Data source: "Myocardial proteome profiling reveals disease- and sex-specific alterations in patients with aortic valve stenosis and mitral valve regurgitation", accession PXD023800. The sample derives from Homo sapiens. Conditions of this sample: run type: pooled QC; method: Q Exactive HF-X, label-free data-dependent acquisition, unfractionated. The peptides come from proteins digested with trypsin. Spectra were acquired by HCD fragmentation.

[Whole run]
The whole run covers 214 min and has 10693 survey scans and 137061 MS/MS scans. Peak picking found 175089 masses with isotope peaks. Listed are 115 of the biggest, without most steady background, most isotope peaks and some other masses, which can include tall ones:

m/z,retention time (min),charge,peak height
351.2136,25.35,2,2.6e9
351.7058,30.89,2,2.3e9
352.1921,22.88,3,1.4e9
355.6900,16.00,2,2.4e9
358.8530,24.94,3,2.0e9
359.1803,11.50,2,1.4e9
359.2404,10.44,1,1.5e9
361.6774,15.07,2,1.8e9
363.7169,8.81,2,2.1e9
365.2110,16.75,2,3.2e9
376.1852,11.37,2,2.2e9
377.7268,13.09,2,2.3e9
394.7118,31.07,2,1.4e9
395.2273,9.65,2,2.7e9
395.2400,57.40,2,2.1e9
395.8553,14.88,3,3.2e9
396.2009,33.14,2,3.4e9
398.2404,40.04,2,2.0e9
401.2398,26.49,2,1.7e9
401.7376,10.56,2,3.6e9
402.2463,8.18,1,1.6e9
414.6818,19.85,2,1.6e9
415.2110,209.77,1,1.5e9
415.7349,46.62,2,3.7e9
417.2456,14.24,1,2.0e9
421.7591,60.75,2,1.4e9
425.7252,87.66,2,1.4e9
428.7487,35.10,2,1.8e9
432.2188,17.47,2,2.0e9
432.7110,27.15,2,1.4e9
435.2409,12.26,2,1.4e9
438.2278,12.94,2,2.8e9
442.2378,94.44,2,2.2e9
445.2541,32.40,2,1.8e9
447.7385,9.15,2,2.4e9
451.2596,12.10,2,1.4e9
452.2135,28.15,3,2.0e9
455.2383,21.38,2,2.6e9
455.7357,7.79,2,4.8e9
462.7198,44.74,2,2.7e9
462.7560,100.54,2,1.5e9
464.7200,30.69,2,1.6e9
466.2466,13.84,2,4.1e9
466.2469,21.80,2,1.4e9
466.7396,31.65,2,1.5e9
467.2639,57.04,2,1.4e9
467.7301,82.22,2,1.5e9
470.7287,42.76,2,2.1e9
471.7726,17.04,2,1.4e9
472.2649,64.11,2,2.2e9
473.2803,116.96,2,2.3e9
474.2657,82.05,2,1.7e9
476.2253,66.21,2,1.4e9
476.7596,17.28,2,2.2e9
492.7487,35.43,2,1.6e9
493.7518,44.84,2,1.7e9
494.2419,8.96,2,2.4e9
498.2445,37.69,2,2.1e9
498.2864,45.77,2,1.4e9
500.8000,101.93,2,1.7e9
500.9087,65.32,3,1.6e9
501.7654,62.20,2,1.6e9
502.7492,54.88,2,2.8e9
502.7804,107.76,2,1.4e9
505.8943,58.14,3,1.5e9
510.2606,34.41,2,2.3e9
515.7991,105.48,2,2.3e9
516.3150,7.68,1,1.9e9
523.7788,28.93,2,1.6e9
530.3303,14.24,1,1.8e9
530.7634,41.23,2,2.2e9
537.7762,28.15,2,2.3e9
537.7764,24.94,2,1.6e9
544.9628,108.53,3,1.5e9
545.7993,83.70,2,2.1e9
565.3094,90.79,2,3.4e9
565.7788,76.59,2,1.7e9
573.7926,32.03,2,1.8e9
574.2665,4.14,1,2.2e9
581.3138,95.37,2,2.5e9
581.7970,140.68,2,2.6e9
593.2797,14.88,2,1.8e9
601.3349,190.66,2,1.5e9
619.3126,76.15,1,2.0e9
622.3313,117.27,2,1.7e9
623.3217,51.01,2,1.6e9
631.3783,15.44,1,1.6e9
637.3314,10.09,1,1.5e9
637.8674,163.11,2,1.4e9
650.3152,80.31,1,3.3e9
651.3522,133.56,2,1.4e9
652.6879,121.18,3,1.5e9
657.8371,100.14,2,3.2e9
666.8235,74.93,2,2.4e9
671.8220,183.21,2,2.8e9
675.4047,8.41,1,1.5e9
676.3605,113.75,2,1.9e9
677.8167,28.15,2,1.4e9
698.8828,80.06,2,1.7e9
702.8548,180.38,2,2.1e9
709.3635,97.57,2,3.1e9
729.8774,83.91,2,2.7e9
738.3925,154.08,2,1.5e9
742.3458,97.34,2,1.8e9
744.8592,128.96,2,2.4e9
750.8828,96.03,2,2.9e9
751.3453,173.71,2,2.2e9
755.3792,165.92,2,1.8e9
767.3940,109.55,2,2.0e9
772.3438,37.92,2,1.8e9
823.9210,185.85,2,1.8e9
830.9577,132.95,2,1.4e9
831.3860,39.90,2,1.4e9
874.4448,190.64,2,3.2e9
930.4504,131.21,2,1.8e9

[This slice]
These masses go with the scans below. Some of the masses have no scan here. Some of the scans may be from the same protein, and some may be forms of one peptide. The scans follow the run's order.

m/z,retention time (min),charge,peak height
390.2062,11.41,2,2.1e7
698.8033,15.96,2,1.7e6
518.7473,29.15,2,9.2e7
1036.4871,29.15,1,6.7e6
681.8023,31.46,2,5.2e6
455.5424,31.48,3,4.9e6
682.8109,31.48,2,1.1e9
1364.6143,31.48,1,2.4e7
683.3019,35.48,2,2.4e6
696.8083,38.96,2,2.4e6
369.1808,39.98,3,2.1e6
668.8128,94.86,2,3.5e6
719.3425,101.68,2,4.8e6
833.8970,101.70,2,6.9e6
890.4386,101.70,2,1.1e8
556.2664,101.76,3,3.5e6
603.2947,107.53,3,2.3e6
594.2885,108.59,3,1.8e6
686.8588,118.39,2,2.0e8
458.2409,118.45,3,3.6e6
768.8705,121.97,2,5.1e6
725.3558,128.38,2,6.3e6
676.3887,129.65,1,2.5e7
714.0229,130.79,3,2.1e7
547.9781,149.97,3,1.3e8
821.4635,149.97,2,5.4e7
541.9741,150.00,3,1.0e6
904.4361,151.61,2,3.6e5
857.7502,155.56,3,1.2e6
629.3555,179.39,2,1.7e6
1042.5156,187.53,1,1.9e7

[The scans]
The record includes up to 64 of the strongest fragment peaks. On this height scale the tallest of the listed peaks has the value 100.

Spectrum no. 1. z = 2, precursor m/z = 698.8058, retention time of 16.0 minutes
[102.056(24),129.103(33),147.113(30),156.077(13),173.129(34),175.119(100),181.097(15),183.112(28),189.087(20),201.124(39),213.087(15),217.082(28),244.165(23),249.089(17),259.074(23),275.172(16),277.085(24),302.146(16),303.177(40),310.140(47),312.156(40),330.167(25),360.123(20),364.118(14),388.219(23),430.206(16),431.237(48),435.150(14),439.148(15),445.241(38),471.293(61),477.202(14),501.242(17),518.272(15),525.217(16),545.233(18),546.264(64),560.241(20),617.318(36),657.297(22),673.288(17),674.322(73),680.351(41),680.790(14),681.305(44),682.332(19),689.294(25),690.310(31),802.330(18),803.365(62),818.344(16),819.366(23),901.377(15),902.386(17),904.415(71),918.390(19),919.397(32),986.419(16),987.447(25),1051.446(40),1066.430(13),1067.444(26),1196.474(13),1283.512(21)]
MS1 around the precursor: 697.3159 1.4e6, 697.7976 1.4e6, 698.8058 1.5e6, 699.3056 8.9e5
Peak annotations: 175.119 y1 +R, 303.177 y2 +Q, 431.237 y3 +Q, 546.264 y4 +D, 674.322 y5 +Q, 803.365 y6 +E, 904.415 y7 +T, 1067.444 y8 +M(+31.99), 1283.512 y10 +SE, 201.124 b2 +LS, 330.167 b3 +E, 657.297 y5-NH3, 525.217 y8-H2O++, 183.112 b2-H2O, 312.156 b3-H2O, 173.129 a2, 102.056 immonium E
Candidates, best first:
- LSEM(+31.99)TEQDQQR, probability 0.90

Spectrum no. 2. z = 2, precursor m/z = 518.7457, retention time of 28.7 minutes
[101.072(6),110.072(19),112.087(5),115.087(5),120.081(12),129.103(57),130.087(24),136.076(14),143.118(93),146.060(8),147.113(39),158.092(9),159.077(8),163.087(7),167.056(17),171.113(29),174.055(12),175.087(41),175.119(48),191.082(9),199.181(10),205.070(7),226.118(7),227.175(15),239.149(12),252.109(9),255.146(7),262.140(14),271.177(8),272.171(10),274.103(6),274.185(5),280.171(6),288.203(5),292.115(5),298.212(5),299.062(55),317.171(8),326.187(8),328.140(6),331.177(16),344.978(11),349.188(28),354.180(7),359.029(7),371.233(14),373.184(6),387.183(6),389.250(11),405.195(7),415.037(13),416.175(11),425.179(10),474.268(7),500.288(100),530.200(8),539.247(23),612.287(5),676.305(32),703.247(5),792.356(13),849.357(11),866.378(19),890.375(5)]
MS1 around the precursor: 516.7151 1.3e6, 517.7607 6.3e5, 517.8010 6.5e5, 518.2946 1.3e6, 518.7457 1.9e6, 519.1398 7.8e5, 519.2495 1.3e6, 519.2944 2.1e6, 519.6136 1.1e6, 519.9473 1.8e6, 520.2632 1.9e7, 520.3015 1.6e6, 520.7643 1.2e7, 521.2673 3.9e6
Peak annotations: 147.113 y1 +K, 262.140 y2 +D, 539.247 y4 +NY, 676.305 y5 +H, 866.378 y6 +W(+3.99), 171.113 b2 +GI, 612.287 b5 +W(+3.99)HN, 890.375 b7 +YD, 129.103 y1-H2O, 130.087 y1-NH3, 849.357 y6-NH3, 425.179 y6-NH3++, 143.118 a2, 530.200 internal-HNYD, 110.072 immonium H, 136.076 immonium Y
Candidates, best first:
- GIW(+3.99)HNYDK, probability 0.90

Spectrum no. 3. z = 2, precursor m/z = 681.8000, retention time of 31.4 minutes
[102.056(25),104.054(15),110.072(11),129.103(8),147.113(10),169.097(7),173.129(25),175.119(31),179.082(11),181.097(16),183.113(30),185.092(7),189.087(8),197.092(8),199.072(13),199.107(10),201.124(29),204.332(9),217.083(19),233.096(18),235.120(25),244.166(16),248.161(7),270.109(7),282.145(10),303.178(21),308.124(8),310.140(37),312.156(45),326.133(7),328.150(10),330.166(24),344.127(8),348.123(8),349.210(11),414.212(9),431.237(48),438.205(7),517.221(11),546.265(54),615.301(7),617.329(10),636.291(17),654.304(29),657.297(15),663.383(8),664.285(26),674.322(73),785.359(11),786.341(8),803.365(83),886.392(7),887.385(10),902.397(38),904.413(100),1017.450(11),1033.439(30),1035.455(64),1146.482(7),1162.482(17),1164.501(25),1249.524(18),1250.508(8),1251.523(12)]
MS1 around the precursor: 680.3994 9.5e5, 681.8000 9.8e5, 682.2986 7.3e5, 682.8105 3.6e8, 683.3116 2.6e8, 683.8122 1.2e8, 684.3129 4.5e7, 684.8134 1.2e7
Relative to scan 1, this peptide measures about 34.01 Da lighter. The peaks in common include that scan's b2, b3, y1, y2, y3, y4, y5 and y6. Shifted by that mass: that scan's y8 to 1033.439, y10 to 1249.524.
Peak annotations: 175.119 y1 +R, 303.178 y2 +Q, 431.237 y3 +Q, 546.265 y4 +D, 674.322 y5 +Q, 803.365 y6 +E, 1033.439 y8 +M(+15.99)T(-18.01), 517.221 y8++, 1162.482 y9 +E, 1249.524 y10 +S, 201.124 b2 +LS, 330.166 b3 +E, 414.212 y3-NH3, 657.297 y5-NH3, 785.359 y6-H2O, 786.341 y6-NH3, 183.113 b2-H2O, 312.156 b3-H2O, 173.129 a2, 189.087 internal-SE-CO, 199.072 internal-SE-H2O, 217.083 internal-SE, 102.056 immonium E, 104.054 immonium M
Candidates, best first:
- LSEM(+15.99)T(-18.01)EQDQQR, probability 0.85

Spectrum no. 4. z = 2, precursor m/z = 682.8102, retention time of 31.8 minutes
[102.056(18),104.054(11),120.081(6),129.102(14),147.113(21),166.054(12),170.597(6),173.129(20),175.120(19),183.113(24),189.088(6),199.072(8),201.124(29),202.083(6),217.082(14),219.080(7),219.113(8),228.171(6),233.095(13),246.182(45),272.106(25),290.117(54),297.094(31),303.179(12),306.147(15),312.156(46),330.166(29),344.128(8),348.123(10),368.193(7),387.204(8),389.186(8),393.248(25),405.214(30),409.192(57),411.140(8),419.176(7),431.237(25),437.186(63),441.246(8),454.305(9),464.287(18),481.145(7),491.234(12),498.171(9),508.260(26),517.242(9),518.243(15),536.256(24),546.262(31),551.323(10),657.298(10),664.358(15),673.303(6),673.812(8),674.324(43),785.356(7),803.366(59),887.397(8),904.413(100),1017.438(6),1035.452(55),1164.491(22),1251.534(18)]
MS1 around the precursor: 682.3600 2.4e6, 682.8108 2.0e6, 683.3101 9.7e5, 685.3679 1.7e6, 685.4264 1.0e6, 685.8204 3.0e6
Relative to scan 1, this peptide measures about 31.99 Da lighter. Shared peaks include that scan's b3, y1, y2, y3, y4, y5, y6 and y7. Moved by the same mass: that scan's y8 to 1035.452, y10 to 1251.534.
Peak annotations: 175.120 y1 +R, 303.179 y2 +Q, 431.237 y3 +Q, 546.262 y4 +D, 674.324 y5 +Q, 803.366 y6 +E, 904.413 y7 +T, 1035.452 y8 +M, 1164.491 y9 +E, 1251.534 y10 +S, 201.124 b2 +LS, 330.166 b3 +E, 657.298 y5-NH3, 785.356 y6-H2O, 887.397 y7-NH3, 1017.438 y8-H2O, 183.113 b2-H2O, 312.156 b3-H2O, 173.129 a2, 673.812 precursor-H2O++, 189.088 internal-SE-CO, 199.072 internal-SE-H2O, 217.082 internal-SE, 233.095 internal-MT, 348.123 internal-SEM, 102.056 immonium E, 104.054 immonium M
Candidates, best first:
- LSEMTEQDQQR, probability 0.99

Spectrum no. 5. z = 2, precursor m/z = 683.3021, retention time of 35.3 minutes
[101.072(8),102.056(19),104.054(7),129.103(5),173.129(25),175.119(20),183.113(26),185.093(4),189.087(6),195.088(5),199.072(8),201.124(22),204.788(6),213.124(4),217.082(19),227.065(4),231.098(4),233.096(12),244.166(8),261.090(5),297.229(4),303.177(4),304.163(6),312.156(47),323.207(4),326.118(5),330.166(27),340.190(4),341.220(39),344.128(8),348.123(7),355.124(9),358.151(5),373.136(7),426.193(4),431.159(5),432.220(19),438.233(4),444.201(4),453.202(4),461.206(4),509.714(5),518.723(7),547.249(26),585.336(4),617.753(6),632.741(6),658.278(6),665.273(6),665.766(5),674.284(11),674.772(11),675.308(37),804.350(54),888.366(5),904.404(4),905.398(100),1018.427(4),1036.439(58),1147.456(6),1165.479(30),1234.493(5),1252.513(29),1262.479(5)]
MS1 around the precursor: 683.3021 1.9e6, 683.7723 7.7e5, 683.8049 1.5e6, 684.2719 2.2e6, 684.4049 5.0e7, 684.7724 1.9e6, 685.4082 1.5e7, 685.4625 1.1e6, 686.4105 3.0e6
Against scan 4, this peptide measures about 0.98 Da heavier. The peaks in common include that scan's b2, b3 and y1. Shifted by that mass: scan 4's y2 to 304.163, y3 to 432.220, y4 to 547.249, y5 to 675.308, y6 to 804.350.
Peak annotations: 175.119 y1 +R, 304.163 y2 +Q(+0.98), 432.220 y3 +Q, 547.249 y4 +D, 675.308 y5 +Q, 804.350 y6 +E, 905.398 y7 +T, 453.202 y7++, 1036.439 y8 +M, 518.723 y8++, 1165.479 y9 +E, 1252.513 y10 +S, 201.124 b2 +LS, 330.166 b3 +E, 461.206 b4 +M, 658.278 y5-NH3, 888.366 y7-NH3, 444.201 y7-H2O++, 1018.427 y8-H2O, 509.714 y8-H2O++, 1234.493 y10-H2O, 617.753 y10-H2O++, 183.113 b2-H2O, 312.156 b3-H2O, 173.129 a2, 189.087 internal-SE-CO, 199.072 internal-SE-H2O, 217.082 internal-SE, 231.098 internal-TE, 233.096 internal-MT, 261.090 internal-EM, 348.123 internal-SEM, 355.124 internal-EQD-H2O, 373.136 internal-EQD, 101.072 immonium Q, 102.056 immonium E, 104.054 immonium M
Candidates, best first:
- LSEMTEQDQQ(+0.98)R, probability 0.55
- LSEMTEQDQ(+0.98)QR, probability 0.45
The site of the modification is ambiguous.

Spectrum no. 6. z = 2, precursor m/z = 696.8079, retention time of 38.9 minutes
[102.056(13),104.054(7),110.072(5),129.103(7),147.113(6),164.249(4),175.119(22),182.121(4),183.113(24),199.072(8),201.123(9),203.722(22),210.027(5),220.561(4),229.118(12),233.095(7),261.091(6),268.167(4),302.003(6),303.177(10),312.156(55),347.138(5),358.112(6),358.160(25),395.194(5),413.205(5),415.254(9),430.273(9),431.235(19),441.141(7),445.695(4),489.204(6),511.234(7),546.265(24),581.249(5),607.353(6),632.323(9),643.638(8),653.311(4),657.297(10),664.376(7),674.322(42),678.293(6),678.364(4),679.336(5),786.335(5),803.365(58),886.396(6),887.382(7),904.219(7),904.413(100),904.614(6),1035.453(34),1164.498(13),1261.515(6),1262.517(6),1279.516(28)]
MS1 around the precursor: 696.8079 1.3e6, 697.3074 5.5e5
Against scan 4, this peptide measures about 28.00 Da heavier. Shared peaks include that scan's y2, y3, y4, y5, y6, y7, y8 and y9. Moved by the same mass: that scan's b2 to 229.118, b3 to 358.160, y10 to 1279.516.
Peak annotations: 175.119 y1 +R, 303.177 y2 +Q, 431.235 y3 +Q, 546.265 y4 +D, 674.322 y5 +Q, 803.365 y6 +E, 904.413 y7 +T, 1035.453 y8 +M, 1164.498 y9 +E, 1279.516 y10 +S(+27.99), 229.118 b2 +LS(+27.99), 358.160 b3 +E, 489.204 b4 +M, 657.297 y5-NH3, 786.335 y6-NH3, 886.396 y7-H2O, 887.382 y7-NH3, 1261.515 y10-H2O, 201.123 a2, 233.095 internal-MT, 261.091 internal-EM, 102.056 immonium E, 104.054 immonium M, 1262.517 y10-H2O M+1
Candidates, best first:
- LS(+27.99)EMTEQDQQR, probability 0.55
- (+27.99)-LSEMTEQDQQR, probability 0.35
The site of the modification is ambiguous.

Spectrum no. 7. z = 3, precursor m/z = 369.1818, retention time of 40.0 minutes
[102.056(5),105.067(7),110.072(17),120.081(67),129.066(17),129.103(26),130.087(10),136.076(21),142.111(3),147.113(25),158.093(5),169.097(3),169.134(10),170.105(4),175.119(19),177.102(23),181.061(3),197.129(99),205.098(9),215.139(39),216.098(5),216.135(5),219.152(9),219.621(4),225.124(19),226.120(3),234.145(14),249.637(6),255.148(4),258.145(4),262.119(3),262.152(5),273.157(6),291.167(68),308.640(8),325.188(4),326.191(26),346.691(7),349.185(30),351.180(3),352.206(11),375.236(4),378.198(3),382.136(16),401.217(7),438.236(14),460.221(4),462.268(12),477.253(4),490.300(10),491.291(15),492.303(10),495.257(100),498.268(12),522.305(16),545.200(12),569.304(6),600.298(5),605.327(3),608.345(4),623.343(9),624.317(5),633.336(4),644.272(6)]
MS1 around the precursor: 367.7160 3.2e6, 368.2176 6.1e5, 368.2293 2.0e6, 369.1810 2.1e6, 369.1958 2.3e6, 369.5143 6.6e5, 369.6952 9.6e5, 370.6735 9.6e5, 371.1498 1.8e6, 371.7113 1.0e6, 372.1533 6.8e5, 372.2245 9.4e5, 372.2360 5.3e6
Peak annotations: 175.119 y1 +R, 262.152 y2 +S, 349.185 y3 +S, 462.268 y4 +L, 382.136 b3 +DEH, 545.200 b4 +Y, 644.272 b5 +V, 158.093 y1-NH3, 102.056 immonium E, 110.072 immonium H, 136.076 immonium Y
Candidates, best first:
- DEHYVLSSR, probability 0.85

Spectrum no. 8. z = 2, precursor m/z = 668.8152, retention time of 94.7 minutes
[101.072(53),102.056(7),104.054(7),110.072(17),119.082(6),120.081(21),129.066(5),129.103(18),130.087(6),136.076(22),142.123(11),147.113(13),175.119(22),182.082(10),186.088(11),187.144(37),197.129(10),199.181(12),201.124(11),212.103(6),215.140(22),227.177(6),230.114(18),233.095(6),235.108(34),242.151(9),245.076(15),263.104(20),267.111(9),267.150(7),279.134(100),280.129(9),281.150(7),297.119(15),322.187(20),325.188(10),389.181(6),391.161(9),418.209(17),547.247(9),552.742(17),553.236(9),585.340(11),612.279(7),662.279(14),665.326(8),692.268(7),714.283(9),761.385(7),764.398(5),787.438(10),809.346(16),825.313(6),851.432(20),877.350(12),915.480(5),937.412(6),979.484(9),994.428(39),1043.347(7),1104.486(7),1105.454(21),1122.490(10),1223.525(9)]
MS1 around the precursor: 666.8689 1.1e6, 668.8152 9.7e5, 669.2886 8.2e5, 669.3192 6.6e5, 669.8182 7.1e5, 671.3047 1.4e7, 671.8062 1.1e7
Peak annotations: 281.150 y2 +YV, 418.209 y3 +H, 547.247 y4 +E, 662.279 y5 +D, 809.346 y6 +F, 937.412 y7 +Q, 994.428 y8 +G, 1122.490 y9 +Q, 1223.525 y10 +T, 612.279 y10++, 215.140 b2 +IT, 1104.486 y9-H2O, 1105.454 y9-NH3, 552.742 y9-H2O++, 553.236 y9-NH3++, 197.129 b2-H2O, 325.188 b3-H2O, 187.144 a2, 391.161 internal-QFD, 101.072 immonium Q, 102.056 immonium E, 110.072 immonium H, 120.081 immonium F, 136.076 immonium Y
Candidates, best first:
- ITQGQFDEHYV, probability 0.99

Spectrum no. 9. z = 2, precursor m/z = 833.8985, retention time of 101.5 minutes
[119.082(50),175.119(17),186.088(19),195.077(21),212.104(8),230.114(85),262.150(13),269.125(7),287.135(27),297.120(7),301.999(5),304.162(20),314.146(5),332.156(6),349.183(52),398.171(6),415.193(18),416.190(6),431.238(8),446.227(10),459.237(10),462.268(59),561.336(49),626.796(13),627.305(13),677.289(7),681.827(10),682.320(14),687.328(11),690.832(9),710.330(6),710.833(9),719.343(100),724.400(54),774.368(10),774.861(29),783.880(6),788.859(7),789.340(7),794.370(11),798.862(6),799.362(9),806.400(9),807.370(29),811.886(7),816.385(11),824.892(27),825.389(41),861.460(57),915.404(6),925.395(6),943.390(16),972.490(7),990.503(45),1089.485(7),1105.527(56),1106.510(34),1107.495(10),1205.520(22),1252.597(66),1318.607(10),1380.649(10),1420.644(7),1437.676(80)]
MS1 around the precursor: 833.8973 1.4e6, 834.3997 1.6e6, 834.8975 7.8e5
Compared with scan 7, this peptide measures about 561.26 Da heavier. The peaks in common include scan 7's y1, y2, y3 and y4. Shifted by that mass: scan 7's b3 to 943.390 (b8 here), b5 to 1205.520 (b10 here).
Peak annotations: 175.119 y1 +R, 262.150 y2 +S, 349.183 y3 +S, 462.268 y4 +L, 561.336 y5 +V, 724.400 y6 +Y, 861.460 y7 +H, 431.238 y7++, 990.503 y8 +E, 1105.527 y9 +D, 1252.597 y10 +F, 626.796 y10++, 1380.649 y11 +Q, 690.832 y11++, 1437.676 y12 +G, 719.343 y12++, 230.114 b2 +TQ, 287.135 b3 +G, 415.193 b4 +Q, 677.289 b6 +FD, 943.390 b8 +EH, 1205.520 b10 +YV, 1318.607 b11 +L, 332.156 y3-NH3, 972.490 y8-H2O, 681.827 y11-H2O++, 682.320 y11-NH3++, 1420.644 y12-NH3, 710.330 y12-H2O++, 710.833 y12-NH3++, 774.368 y13-H2O++, 774.861 y13-NH3++, 212.104 b2-H2O, 269.125 b3-H2O, 398.171 b4-NH3, 824.892 precursor-H2O++, 825.389 precursor-NH3++, 186.088 internal-QG, 314.146 internal-QGQ
Candidates, best first:
- TQGQFDEHYVLSSR, probability 0.99

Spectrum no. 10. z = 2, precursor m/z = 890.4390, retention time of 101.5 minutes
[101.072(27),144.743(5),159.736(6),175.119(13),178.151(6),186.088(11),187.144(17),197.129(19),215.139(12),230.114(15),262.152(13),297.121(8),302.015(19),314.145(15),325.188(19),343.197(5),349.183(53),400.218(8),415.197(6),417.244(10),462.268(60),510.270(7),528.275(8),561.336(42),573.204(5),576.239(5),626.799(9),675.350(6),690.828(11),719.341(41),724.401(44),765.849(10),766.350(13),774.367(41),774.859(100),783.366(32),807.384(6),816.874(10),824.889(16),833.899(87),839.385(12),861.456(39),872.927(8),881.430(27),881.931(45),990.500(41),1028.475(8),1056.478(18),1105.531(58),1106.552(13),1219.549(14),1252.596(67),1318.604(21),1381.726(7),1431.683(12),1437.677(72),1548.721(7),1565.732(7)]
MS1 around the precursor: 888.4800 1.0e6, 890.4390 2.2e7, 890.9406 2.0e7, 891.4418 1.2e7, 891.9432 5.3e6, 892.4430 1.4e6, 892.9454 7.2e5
Against scan 9, the neutral mass is about 113.08 Da heavier. The two peak together, so the shorter may have broken off the longer in the ion source. Recurring here: that scan's y7, y8, y9, y10, y10++, y11++, y12 and y12++. Moved by the same mass: scan 9's b2 to 343.197 (b3 here), b3 to 400.218 (b4 here), b4 to 528.275 (b5 here), b8 to 1056.478 (b9 here), b10 to 1318.604 (b11 here).
Peak annotations: 175.119 y1 +R, 262.152 y2 +S, 349.183 y3 +S, 462.268 y4 +L, 561.336 y5 +V, 724.401 y6 +Y, 861.456 y7 +H, 990.500 y8 +E, 1105.531 y9 +D, 1252.596 y10 +F, 626.799 y10++, 690.828 y11++ +Q, 1437.677 y12 +G, 719.341 y12++, 1565.732 y13 +Q, 783.366 y13++, 833.899 y14++ +T, 215.139 b2 +IT, 343.197 b3 +Q, 400.218 b4 +G, 528.275 b5 +Q, 675.350 b6 +F, 1056.478 b9 +DEH, 1219.549 b10 +Y, 1318.604 b11 +V, 1431.683 b12 +L, 1548.721 y13-NH3, 774.367 y13-H2O++, 774.859 y13-NH3++, 824.889 y14-H2O++, 197.129 b2-H2O, 325.188 b3-H2O, 510.270 b5-H2O, 187.144 a2, 1028.475 a9, 881.430 precursor-H2O++, 881.931 precursor-NH3++, 186.088 internal-QG, 230.114 internal-TQ, 314.145 internal-QGQ, 415.197 internal-TQGQ, 101.072 immonium Q
Candidates, best first:
- ITQGQFDEHYVLSSR, probability 0.99

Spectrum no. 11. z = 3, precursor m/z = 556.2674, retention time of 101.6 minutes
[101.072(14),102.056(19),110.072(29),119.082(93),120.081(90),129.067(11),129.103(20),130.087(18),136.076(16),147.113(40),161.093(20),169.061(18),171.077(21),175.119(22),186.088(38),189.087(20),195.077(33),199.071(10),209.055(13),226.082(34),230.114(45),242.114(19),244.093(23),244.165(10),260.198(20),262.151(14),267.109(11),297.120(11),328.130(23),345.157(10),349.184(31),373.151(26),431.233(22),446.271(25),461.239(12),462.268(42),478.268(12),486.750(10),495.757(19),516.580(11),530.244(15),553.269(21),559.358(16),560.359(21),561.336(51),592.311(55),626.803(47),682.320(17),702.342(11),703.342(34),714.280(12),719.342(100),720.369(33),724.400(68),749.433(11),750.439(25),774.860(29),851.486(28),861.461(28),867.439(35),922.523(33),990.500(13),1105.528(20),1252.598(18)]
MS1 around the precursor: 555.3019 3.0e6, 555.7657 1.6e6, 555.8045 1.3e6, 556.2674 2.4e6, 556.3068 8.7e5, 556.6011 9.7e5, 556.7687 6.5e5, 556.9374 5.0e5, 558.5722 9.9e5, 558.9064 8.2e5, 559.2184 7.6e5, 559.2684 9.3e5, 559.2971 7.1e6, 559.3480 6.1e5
Same neutral mass as scan 9, in a different charge state and at about the same time. Shared peaks include that scan's y6, y7, y7++, y8, y9, y10, y10++ and y12++.
Peak annotations: 175.119 y1 +R, 262.151 y2 +S, 349.184 y3 +S, 462.268 y4 +L, 561.336 y5 +V, 724.400 y6 +Y, 861.461 y7 +H, 431.233 y7++, 990.500 y8 +E, 495.757 y8++, 1105.528 y9 +D, 553.269 y9++, 1252.598 y10 +F, 626.803 y10++, 719.342 y12++ +GQ, 230.114 b2 +TQ, 486.750 y8-H2O++, 682.320 y11-NH3++, 774.860 y13-NH3++, 186.088 internal-QG, 267.109 internal-EH, 101.072 immonium Q, 102.056 immonium E, 110.072 immonium H, 120.081 immonium F, 136.076 immonium Y
Candidates, best first:
- TQGQFDEHYVLSSR, probability 0.99

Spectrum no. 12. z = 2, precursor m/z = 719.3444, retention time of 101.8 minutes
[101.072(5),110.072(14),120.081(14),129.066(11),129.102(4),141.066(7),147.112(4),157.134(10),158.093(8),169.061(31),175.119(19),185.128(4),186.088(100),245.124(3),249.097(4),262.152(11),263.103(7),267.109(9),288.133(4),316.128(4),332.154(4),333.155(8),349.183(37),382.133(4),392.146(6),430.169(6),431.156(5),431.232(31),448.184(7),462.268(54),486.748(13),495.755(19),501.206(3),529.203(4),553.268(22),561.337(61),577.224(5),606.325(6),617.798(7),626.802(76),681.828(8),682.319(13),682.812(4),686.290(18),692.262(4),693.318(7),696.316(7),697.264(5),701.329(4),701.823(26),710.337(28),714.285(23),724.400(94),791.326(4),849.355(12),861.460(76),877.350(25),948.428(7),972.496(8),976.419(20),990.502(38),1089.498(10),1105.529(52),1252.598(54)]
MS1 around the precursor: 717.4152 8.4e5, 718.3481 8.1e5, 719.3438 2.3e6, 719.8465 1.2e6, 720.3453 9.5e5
Relative to scan 11, this peptide measures about 229.11 Da lighter. Shared peaks include that scan's y7, y7++, y8, y8++, y9, y9++, y10 and y10++.
Peak annotations: 175.119 y1 +R, 262.152 y2 +S, 349.183 y3 +S, 462.268 y4 +L, 561.337 y5 +V, 724.400 y6 +Y, 861.460 y7 +H, 431.232 y7++, 990.502 y8 +E, 495.755 y8++, 1105.529 y9 +D, 553.268 y9++, 1252.598 y10 +F, 626.802 y10++, 186.088 b2 +GQ, 333.155 b3 +F, 448.184 b4 +D, 577.224 b5 +E, 714.285 b6 +H, 877.350 b7 +Y, 976.419 b8 +V, 1089.498 b9 +L, 245.124 y2-NH3, 332.154 y3-NH3, 972.496 y8-H2O, 486.748 y8-H2O++, 617.798 y10-H2O++, 681.828 y11-H2O++, 682.319 y11-NH3++, 169.061 b2-NH3, 316.128 b3-NH3, 430.169 b4-H2O, 431.156 b4-NH3, 697.264 b6-NH3, 158.093 a2, 686.290 a6, 849.355 a7, 948.428 a8, 710.337 precursor-H2O++, 249.097 internal-EH-H2O, 263.103 internal-FD, 267.109 internal-EH, 392.146 internal-FDE, 529.203 internal-FDEH, 101.072 immonium Q, 110.072 immonium H, 120.081 immonium F
Candidates, best first:
- GQFDEHYVLSSR, probability 0.99

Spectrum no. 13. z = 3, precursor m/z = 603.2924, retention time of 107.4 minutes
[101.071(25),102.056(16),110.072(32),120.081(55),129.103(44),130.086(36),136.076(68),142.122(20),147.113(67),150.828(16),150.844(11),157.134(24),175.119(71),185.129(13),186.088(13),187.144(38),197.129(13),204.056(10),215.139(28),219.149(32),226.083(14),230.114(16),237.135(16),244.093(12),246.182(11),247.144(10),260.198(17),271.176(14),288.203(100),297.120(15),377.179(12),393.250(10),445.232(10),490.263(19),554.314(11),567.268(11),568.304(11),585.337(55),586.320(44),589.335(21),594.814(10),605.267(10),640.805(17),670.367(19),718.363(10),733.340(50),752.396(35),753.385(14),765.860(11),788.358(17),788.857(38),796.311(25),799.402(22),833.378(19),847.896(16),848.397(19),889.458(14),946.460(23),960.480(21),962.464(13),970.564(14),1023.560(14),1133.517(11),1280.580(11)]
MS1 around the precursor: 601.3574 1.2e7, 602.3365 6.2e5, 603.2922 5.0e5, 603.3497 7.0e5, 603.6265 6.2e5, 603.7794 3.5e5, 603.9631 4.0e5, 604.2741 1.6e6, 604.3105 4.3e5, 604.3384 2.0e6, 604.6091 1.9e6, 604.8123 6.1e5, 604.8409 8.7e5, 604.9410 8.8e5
Peak annotations: 175.119 y1 +R, 377.179 y3 +S(+27.99)S, 490.263 y4 +L, 589.335 y5 +V, 752.396 y6 +Y, 889.458 y7 +H, 445.232 y7++, 1133.517 y9 +DE, 567.268 y9++, 1280.580 y10 +F, 640.805 y10++, 733.340 y12++ +GQ, 847.896 y14++ +TQ, 215.139 b2 +IT, 788.358 y13-H2O++, 788.857 y13-NH3++, 197.129 b2-H2O, 187.144 a2, 101.071 immonium Q, 102.056 immonium E, 110.072 immonium H, 120.081 immonium F, 136.076 immonium Y, 848.397 y14++ M+1
Candidates, best first:
- ITQGQFDEHYVLS(+27.99)SR, probability 0.45
- ITQGQFDEHYVLSS(+27.99)R, probability 0.45
The site of the modification is ambiguous.

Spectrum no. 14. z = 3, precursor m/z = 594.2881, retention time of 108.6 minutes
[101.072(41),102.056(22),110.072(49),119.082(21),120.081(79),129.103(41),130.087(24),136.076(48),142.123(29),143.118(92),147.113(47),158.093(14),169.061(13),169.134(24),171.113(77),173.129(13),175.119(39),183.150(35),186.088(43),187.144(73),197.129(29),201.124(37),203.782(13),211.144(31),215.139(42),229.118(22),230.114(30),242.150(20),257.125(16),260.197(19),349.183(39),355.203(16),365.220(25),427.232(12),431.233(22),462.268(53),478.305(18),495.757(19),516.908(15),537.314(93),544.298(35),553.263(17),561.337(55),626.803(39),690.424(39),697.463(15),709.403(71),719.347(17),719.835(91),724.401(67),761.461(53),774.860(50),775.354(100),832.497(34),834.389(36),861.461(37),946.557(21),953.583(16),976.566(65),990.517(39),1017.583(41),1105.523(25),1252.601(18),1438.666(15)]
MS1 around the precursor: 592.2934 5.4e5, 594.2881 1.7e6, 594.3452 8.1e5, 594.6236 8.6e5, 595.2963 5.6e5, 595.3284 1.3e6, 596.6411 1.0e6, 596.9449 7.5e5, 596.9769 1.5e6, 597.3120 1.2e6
Compared with scan 10, the neutral mass is about 0.98 Da heavier. The peaks in common include that scan's y3, y4, y5, y6, y7, y9, y10 and y10++. Moved by the same mass, divided by the ion's charge: scan 10's y12 to 1438.666, y12++ to 719.835, y14++ to 834.389.
Peak annotations: 175.119 y1 +R, 349.183 y3 +SS, 462.268 y4 +L, 561.337 y5 +V, 724.401 y6 +Y, 861.461 y7 +H, 431.233 y7++, 495.757 y8++ +E, 1105.523 y9 +D, 1252.601 y10 +F, 626.803 y10++, 1438.666 y12 +GQ(+0.98), 719.835 y12++, 834.389 y14++ +TQ, 215.139 b2 +IT, 158.093 y1-NH3, 774.860 y13-H2O++, 775.354 y13-NH3++, 197.129 b2-H2O, 187.144 a2, 173.129 internal-LS-CO, 186.088 internal-QG, 201.124 internal-LS, 230.114 internal-TQ, 101.072 immonium Q, 102.056 immonium E, 110.072 immonium H, 120.081 immonium F, 136.076 immonium Y
Candidates, best first:
- ITQGQ(+0.98)FDEHYVLSSR, probability 0.85
- ITQ(+0.98)GQFDEHYVLSSR, probability 0.10
The site of the modification is ambiguous.

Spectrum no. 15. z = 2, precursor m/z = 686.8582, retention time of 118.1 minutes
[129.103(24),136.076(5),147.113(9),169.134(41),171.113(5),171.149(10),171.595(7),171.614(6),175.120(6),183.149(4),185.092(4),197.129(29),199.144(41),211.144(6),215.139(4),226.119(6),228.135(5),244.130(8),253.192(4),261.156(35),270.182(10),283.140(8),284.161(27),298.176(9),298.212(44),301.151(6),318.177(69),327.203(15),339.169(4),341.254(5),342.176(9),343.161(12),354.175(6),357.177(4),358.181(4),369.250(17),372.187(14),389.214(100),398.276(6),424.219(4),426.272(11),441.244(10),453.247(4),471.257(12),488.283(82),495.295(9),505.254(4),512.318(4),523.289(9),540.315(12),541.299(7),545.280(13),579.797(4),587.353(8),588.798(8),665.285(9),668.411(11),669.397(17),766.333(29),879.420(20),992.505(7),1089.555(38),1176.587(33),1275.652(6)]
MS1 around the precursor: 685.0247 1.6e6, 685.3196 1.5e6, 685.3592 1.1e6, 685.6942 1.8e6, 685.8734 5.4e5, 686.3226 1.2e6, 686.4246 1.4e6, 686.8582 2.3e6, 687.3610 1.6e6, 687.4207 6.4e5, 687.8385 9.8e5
Peak annotations: 175.120 y1 +R, 505.254 y5, 665.285 y6 +C(+57.02), 766.333 y7 +T, 879.420 y8 +L, 992.505 y9 +L, 1089.555 y10 +P, 545.280 y10++, 1176.587 y11 +S, 588.798 y11++, 1275.652 y12 +V, 197.129 b2 +PV, 284.161 b3 +S, 579.797 y11-H2O++, 169.134 a2, 298.176 internal-SPL
Candidates, best first:
- PVSPLLTC(+57.02)AGMAR, probability 0.99

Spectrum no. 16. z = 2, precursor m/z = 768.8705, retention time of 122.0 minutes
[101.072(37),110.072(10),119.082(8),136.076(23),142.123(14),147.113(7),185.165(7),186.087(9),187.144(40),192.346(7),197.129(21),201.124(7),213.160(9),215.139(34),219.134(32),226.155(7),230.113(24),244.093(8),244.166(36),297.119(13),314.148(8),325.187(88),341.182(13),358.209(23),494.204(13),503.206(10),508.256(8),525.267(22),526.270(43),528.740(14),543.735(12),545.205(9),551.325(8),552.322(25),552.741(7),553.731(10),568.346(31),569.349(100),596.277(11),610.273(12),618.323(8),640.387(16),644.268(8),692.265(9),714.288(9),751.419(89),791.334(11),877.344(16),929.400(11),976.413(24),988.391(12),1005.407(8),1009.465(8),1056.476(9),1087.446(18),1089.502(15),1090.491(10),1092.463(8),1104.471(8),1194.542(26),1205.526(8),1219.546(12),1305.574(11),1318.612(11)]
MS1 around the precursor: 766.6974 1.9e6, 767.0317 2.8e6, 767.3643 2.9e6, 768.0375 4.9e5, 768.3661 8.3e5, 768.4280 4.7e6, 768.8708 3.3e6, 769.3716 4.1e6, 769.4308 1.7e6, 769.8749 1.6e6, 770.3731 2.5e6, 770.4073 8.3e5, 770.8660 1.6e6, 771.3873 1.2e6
Compared with scan 8, this peptide measures about 200.11 Da heavier. Shared peaks include scan 8's b2. Moved by the same mass: scan 8's y3 to 618.323 (y5 here), y6 to 1009.465 (y8 here), y8 to 1194.542 (y10 here).
Peak annotations: 219.134 y2 +LS, 618.323 y5 +HYV, 1009.465 y8 +FDE, 1194.542 y10 +GQ, 215.139 b2 +IT, 1056.476 b9, 528.740 b9++, 1219.546 b10 +Y, 610.273 b10++, 1318.612 b11 +V, 201.124 y2-H2O, 1305.574 y11-NH3, 197.129 b2-H2O, 325.187 b3-H2O, 187.144 a2, 314.148 internal-QGQ, 101.072 immonium Q, 110.072 immonium H, 136.076 immonium Y
Candidates, best first:
- ITQGQFDEHYVLS, probability 0.99

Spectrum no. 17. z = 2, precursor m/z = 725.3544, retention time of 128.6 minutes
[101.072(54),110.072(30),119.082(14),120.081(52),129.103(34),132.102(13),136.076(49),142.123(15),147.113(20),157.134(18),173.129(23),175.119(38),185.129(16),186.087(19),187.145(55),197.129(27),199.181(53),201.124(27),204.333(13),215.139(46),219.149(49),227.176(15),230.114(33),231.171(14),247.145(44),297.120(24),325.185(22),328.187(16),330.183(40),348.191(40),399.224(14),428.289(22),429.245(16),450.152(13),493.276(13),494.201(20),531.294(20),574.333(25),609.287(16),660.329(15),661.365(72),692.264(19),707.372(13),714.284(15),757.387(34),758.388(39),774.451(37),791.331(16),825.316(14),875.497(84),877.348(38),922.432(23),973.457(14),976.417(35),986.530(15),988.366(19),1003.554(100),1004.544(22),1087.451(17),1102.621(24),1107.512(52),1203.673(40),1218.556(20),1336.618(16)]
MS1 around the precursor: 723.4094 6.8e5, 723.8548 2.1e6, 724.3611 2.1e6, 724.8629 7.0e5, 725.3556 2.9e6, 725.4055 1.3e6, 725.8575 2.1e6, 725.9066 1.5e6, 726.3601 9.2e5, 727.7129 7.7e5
Relative to scan 16, the neutral mass is about 87.03 Da lighter. Shared peaks include scan 16's b2. Shifted by that mass: that scan's y2 to 132.102 (y1 here), y5 to 531.294 (y4 here), y8 to 922.432 (y7 here), y10 to 1107.512 (y9 here).
Peak annotations: 132.102 y1 +L, 231.171 y2 +V, 531.294 y4 +HY, 660.329 y5 +E, 922.432 y7 +FD, 1107.512 y9 +GQ, 1336.618 y11 +TQ, 215.139 b2 +IT, 609.287 y10-H2O++, 197.129 b2-H2O, 325.185 b3-H2O, 187.145 a2, 101.072 immonium Q, 110.072 immonium H, 120.081 immonium F, 136.076 immonium Y
Candidates, best first:
- ITQGQFDEHYVL, probability 0.99

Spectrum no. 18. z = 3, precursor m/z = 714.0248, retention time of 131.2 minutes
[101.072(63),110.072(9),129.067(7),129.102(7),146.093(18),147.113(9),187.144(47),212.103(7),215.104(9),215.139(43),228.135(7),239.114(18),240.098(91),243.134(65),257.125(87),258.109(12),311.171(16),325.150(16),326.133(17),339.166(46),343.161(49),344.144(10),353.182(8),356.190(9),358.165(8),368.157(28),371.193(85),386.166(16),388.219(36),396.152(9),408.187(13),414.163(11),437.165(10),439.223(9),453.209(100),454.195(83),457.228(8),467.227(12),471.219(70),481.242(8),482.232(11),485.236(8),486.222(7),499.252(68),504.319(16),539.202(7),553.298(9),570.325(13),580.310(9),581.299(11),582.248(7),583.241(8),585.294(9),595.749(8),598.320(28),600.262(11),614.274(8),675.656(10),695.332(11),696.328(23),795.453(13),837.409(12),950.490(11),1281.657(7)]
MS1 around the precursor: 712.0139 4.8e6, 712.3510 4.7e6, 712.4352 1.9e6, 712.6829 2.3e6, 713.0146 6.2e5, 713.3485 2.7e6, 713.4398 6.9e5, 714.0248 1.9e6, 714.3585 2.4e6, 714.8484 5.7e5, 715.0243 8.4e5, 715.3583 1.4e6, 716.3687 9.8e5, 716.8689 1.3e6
Peak annotations: 147.113 y1 +K, 504.319 y4 +PFI, 795.453 y7 +PGH, 1281.657 y12, 215.139 b2 +TL, 129.102 y1-H2O, 553.298 y10-H2O++, 187.144 a2, 101.072 immonium Q, 110.072 immonium H
Candidates, best first:
- TLDQC(+57.02)IQTGVDNPGHPFIK, probability 0.65
- QQQEEMRQLRESIAEHK, probability 0.05
The fragments do not clearly separate these candidates.

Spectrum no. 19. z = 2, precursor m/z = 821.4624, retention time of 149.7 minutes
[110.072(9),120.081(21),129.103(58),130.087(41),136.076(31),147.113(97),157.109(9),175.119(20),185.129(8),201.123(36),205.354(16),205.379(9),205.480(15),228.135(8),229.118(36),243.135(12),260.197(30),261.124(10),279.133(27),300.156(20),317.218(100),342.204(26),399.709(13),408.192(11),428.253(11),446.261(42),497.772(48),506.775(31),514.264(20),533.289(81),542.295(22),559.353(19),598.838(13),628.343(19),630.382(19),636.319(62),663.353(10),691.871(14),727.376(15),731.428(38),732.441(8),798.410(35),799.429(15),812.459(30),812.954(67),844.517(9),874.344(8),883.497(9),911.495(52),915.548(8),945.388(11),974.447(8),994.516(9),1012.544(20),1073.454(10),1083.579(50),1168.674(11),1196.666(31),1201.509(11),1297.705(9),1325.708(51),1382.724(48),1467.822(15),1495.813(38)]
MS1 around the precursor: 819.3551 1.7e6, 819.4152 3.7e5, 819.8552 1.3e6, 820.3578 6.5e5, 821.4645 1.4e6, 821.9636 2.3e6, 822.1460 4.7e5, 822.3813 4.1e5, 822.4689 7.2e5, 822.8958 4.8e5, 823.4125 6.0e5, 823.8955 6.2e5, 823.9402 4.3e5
Peak annotations: 147.113 y1 +K, 260.197 y2 +L, 317.218 y3 +G, 446.261 y4 +E, 559.353 y5 +L, 630.382 y6 +A, 731.428 y7 +T, 844.517 y8 +I, 915.548 y9 +A, 514.264 b4, 727.376 b6 +NV, 798.410 b7 +A, 399.709 b7++, 911.495 b8 +I, 1012.544 b9 +T, 506.775 b9++, 1083.579 b10 +A, 542.295 b10++, 1196.666 b11 +L, 598.838 b11++, 1325.708 b12 +E, 663.353 b12++, 1382.724 b13 +G, 691.871 b13++, 1495.813 b14 +L, 129.103 y1-H2O, 130.087 y1-NH3, 428.253 y4-H2O, 1467.822 y14-H2O, 497.772 b9-H2O++, 533.289 b10-H2O++, 883.497 a8, 1168.674 a11, 1297.705 a12, 812.459 precursor-H2O++, 812.954 precursor-NH3++, 185.129 internal-AI, 201.123 internal-EV-CO, 229.118 internal-EV, 243.135 internal-LE, 300.156 internal-LEG
Candidates, best first:
- REVENVAITALEGLK, probability 0.99

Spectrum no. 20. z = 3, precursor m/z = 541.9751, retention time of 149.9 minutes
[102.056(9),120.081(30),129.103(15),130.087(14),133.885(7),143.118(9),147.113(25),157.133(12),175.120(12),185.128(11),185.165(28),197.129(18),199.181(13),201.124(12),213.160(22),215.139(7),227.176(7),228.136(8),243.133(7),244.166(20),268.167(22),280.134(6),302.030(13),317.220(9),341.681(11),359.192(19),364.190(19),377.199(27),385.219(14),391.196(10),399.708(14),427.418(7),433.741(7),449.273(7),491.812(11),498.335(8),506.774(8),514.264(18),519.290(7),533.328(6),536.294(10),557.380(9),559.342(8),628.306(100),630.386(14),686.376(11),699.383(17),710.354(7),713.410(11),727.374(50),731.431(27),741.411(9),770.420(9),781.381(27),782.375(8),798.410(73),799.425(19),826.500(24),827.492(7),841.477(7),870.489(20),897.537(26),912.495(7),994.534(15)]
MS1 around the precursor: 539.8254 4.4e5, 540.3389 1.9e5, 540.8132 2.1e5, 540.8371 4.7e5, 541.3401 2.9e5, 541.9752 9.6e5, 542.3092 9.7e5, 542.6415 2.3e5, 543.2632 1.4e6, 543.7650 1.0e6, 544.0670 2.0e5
Relative to scan 19, the neutral mass is about 18.01 Da lighter. Shared peaks include that scan's b4, b6, b7, b7++, y1, y3, y5 and y6. Moved by the same mass: scan 19's b9 to 994.534, y7 to 713.410, y8 to 826.500, y9 to 897.537.
Peak annotations: 147.113 y1 +K, 317.220 y3 +GL, 559.342 y5 +LE, 630.386 y6 +A, 713.410 y7 +T(-18.01), 826.500 y8 +I, 897.537 y9 +A, 449.273 y9++, 385.219 b3 +REV, 514.264 b4 +E, 628.306 b5 +N, 727.374 b6 +V, 364.190 b6++, 798.410 b7 +A, 399.708 b7++, 994.534 b9 +IT(-18.01), 129.103 y1-H2O, 130.087 y1-NH3, 710.354 b6-NH3, 781.381 b7-NH3, 391.196 b7-NH3++, 699.383 a6, 770.420 a7, 536.294 precursor-NH3+++, 157.133 internal-AI-CO, 185.128 internal-AI, 197.129 internal-IT(-18.01), 215.139 internal-LE-CO, 243.133 internal-LE, 268.167 internal-AIT(-18.01), 102.056 immonium E
Candidates, best first:
- REVENVAIT(-18.01)ALEGLK, probability 0.70

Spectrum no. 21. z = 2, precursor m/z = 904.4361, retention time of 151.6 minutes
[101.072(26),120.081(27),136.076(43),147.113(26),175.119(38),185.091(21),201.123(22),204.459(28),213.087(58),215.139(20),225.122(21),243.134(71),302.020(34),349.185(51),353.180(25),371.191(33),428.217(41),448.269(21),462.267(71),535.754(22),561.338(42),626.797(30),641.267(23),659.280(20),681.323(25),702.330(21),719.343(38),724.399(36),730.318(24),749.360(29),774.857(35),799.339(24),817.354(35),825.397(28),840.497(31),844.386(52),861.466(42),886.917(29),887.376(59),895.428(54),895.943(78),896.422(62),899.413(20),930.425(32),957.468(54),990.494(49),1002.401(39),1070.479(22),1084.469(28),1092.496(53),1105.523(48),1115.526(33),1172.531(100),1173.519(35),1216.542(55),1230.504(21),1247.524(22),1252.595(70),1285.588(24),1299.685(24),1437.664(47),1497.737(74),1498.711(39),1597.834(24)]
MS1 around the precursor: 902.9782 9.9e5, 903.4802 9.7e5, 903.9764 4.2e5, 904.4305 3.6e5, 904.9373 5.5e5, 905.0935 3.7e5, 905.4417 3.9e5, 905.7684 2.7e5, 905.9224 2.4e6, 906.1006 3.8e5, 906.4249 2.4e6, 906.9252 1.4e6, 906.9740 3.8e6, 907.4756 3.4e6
Against scan 10, the neutral mass is about 27.99 Da heavier. The peaks in common include scan 10's y6, y7, y8, y9, y10, y10++, y12 and y12++. Shifted by that mass: that scan's b2 to 243.134, b3 to 371.191, b4 to 428.217, b9 to 1084.469, b10 to 1247.524.
Peak annotations: 175.119 y1 +R, 349.185 y3 +SS, 462.267 y4 +L, 561.338 y5 +V, 724.399 y6 +Y, 861.466 y7 +H, 990.494 y8 +E, 1105.523 y9 +D, 1252.595 y10 +F, 626.797 y10++, 1437.664 y12 +GQ, 719.343 y12++, 243.134 b2 +(+27.99)-IT, 371.191 b3 +Q, 428.217 b4 +G, 1084.469 b9, 1247.524 b10 +Y, 774.857 y13-NH3++, 825.397 y14-NH3++, 225.122 b2-H2O, 353.180 b3-H2O, 1230.504 b10-NH3, 215.139 a2, 895.428 precursor-H2O++, 201.123 internal-LS, 101.072 immonium Q, 120.081 immonium F, 136.076 immonium Y
Candidates, best first:
- (+27.99)-ITQGQFDEHYVLSSR, probability 0.65
- IT(+27.99)QGQFDEHYVLSSR, probability 0.20
The site of the modification is ambiguous.

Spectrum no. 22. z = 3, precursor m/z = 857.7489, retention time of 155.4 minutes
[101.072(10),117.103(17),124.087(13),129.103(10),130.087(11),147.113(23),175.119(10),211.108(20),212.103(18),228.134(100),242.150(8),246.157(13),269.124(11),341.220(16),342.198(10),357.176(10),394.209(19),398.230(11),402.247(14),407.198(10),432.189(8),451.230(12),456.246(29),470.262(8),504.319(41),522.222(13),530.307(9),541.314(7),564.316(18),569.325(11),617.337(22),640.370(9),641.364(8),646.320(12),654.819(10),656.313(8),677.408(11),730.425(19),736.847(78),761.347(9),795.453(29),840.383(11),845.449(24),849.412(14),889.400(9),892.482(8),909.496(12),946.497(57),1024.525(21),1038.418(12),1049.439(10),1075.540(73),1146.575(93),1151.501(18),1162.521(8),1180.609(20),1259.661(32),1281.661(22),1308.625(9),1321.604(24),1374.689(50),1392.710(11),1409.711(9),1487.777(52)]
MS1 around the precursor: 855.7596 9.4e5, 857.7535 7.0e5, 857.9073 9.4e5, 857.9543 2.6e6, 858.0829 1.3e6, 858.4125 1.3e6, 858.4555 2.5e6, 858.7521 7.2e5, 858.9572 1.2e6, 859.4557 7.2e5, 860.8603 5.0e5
Peak annotations: 147.113 y1 +K, 504.319 y4 +PFI, 795.453 y7 +PGH, 398.230 y7++, 909.496 y8 +N, 1024.525 y9 +D, 1180.609 y11 +GV, 1281.661 y12 +T, 1409.711 y13 +Q, 212.103 b2 +PN, 269.124 b3 +G, 432.189 b4 +Y, 646.320 b6 +TL, 761.347 b7 +D, 889.400 b8 +Q, 1049.439 b9 +C(+57.02), 1162.521 b10 +I, 129.103 y1-H2O, 130.087 y1-NH3, 357.176 internal-LDQ, 101.072 immonium Q
Candidates, best first:
- PNGYTLDQC(+57.02)IQTGVDNPGHPFIK, probability 0.99

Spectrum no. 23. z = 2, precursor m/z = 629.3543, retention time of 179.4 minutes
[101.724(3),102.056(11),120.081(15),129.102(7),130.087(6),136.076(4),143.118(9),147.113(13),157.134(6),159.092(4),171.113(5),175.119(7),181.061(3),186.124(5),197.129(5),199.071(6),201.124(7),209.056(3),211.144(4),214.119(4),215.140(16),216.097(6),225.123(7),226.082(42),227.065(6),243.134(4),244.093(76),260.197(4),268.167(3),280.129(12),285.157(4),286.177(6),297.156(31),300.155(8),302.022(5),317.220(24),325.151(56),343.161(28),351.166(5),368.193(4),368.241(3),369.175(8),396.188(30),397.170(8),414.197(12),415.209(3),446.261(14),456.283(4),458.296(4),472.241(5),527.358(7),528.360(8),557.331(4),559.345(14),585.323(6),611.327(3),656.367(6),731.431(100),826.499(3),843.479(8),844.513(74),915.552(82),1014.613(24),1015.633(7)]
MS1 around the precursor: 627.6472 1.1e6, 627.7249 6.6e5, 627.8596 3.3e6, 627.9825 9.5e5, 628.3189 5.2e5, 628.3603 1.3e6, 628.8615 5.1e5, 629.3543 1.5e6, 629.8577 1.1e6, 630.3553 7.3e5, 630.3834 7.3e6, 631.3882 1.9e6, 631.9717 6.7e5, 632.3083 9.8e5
Against scan 19, the neutral mass is about 384.22 Da lighter. Shared peaks include scan 19's y1, y2, y3, y4, y5, y7, y8 and y9. Shifted by that mass: scan 19's b6 to 343.161 (b3 here), b7 to 414.197 (b4 here).
Peak annotations: 147.113 y1 +K, 260.197 y2 +L, 317.220 y3 +G, 446.261 y4 +E, 559.345 y5 +L, 731.431 y7 +TA, 844.513 y8 +I, 915.552 y9 +A, 1014.613 y10 +V, 244.093 b2 +EN, 343.161 b3 +V, 414.197 b4 +A, 129.102 y1-H2O, 130.087 y1-NH3, 826.499 y8-H2O, 226.082 b2-H2O, 227.065 b2-NH3, 325.151 b3-H2O, 396.188 b4-H2O, 397.170 b4-NH3, 102.056 a1, 216.097 a2, 143.118 internal-VA-CO, 171.113 internal-VA, 186.124 internal-NV-CO, 197.129 internal-IT-H2O, 214.119 internal-NV, 215.140 internal-IT, 225.123 internal-LE-H2O, 243.134 internal-LE, 268.167 internal-AIT-H2O, 285.157 internal-NVA, 286.177 internal-AIT, 300.155 internal-LEG
Candidates, best first:
- ENVAITALEGLK, probability 0.99

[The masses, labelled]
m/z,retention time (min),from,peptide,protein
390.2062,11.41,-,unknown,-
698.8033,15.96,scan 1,LSEM(+31.99)TEQDQQR,CKMT2
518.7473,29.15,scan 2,GIW(+3.99)HNYDK,CKMT2
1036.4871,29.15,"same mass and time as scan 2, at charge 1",GIW(+3.99)HNYDK,CKMT2
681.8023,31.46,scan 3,LSEM(+15.99)T(-18.01)EQDQQR,CKMT2
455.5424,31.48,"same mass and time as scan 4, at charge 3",LSEMTEQDQQR,CKMT2
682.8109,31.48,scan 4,LSEMTEQDQQR,CKMT2
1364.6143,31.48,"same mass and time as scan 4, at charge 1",LSEMTEQDQQR,CKMT2
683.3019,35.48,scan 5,LSEMTEQDQQ(+0.98)R (site uncertain),CKMT2
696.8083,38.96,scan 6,LS(+27.99)EMTEQDQQR (site uncertain),CKMT2
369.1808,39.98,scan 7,DEHYVLSSR,CKMT2
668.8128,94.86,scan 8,ITQGQFDEHYV,CKMT2
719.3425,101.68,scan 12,GQFDEHYVLSSR,CKMT2
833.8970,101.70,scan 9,TQGQFDEHYVLSSR,CKMT2
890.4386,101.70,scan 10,ITQGQFDEHYVLSSR,CKMT2
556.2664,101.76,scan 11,TQGQFDEHYVLSSR,CKMT2
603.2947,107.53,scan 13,ITQGQFDEHYVLS(+27.99)SR (site uncertain),CKMT2
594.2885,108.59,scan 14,ITQGQ(+0.98)FDEHYVLSSR (site uncertain),CKMT2
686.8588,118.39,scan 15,PVSPLLTC(+57.02)AGMAR,CKMT2
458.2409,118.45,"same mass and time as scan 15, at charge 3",PVSPLLTC(+57.02)AGMAR,CKMT2
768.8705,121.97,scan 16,ITQGQFDEHYVLS,CKMT2
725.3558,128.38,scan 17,ITQGQFDEHYVL,CKMT2
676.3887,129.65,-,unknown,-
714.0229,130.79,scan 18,TLDQC(+57.02)IQTGVDNPGHPFIK (uncertain),"CKMT2 (or a close relative), if the peptide is right"
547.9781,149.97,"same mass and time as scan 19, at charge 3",REVENVAITALEGLK,CKMT2
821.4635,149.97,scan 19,REVENVAITALEGLK,CKMT2
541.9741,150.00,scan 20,REVENVAIT(-18.01)ALEGLK (uncertain),"CKMT2, if the peptide is right"
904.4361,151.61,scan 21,(+27.99)-ITQGQFDEHYVLSSR (site uncertain),CKMT2
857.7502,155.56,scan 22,PNGYTLDQC(+57.02)IQTGVDNPGHPFIK,CKMT2
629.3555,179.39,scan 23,ENVAITALEGLK,CKMT2
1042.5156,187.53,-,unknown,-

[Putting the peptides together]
- Scans 1, 2, 3, 4, 5, 6, 7, 8, 9, 10, 11, 12, 13, 14, 15, 16, 17, 19, 21, 22 and 23: 13 peptides of Creatine kinase S-type, mitochondrial (CKMT2, P17540). These scans cover residues 82-104, 150-164, 186-200, 210-220, 231-243 and 250-257 of its 419 residues. Scans 18 and 20 may belong here too.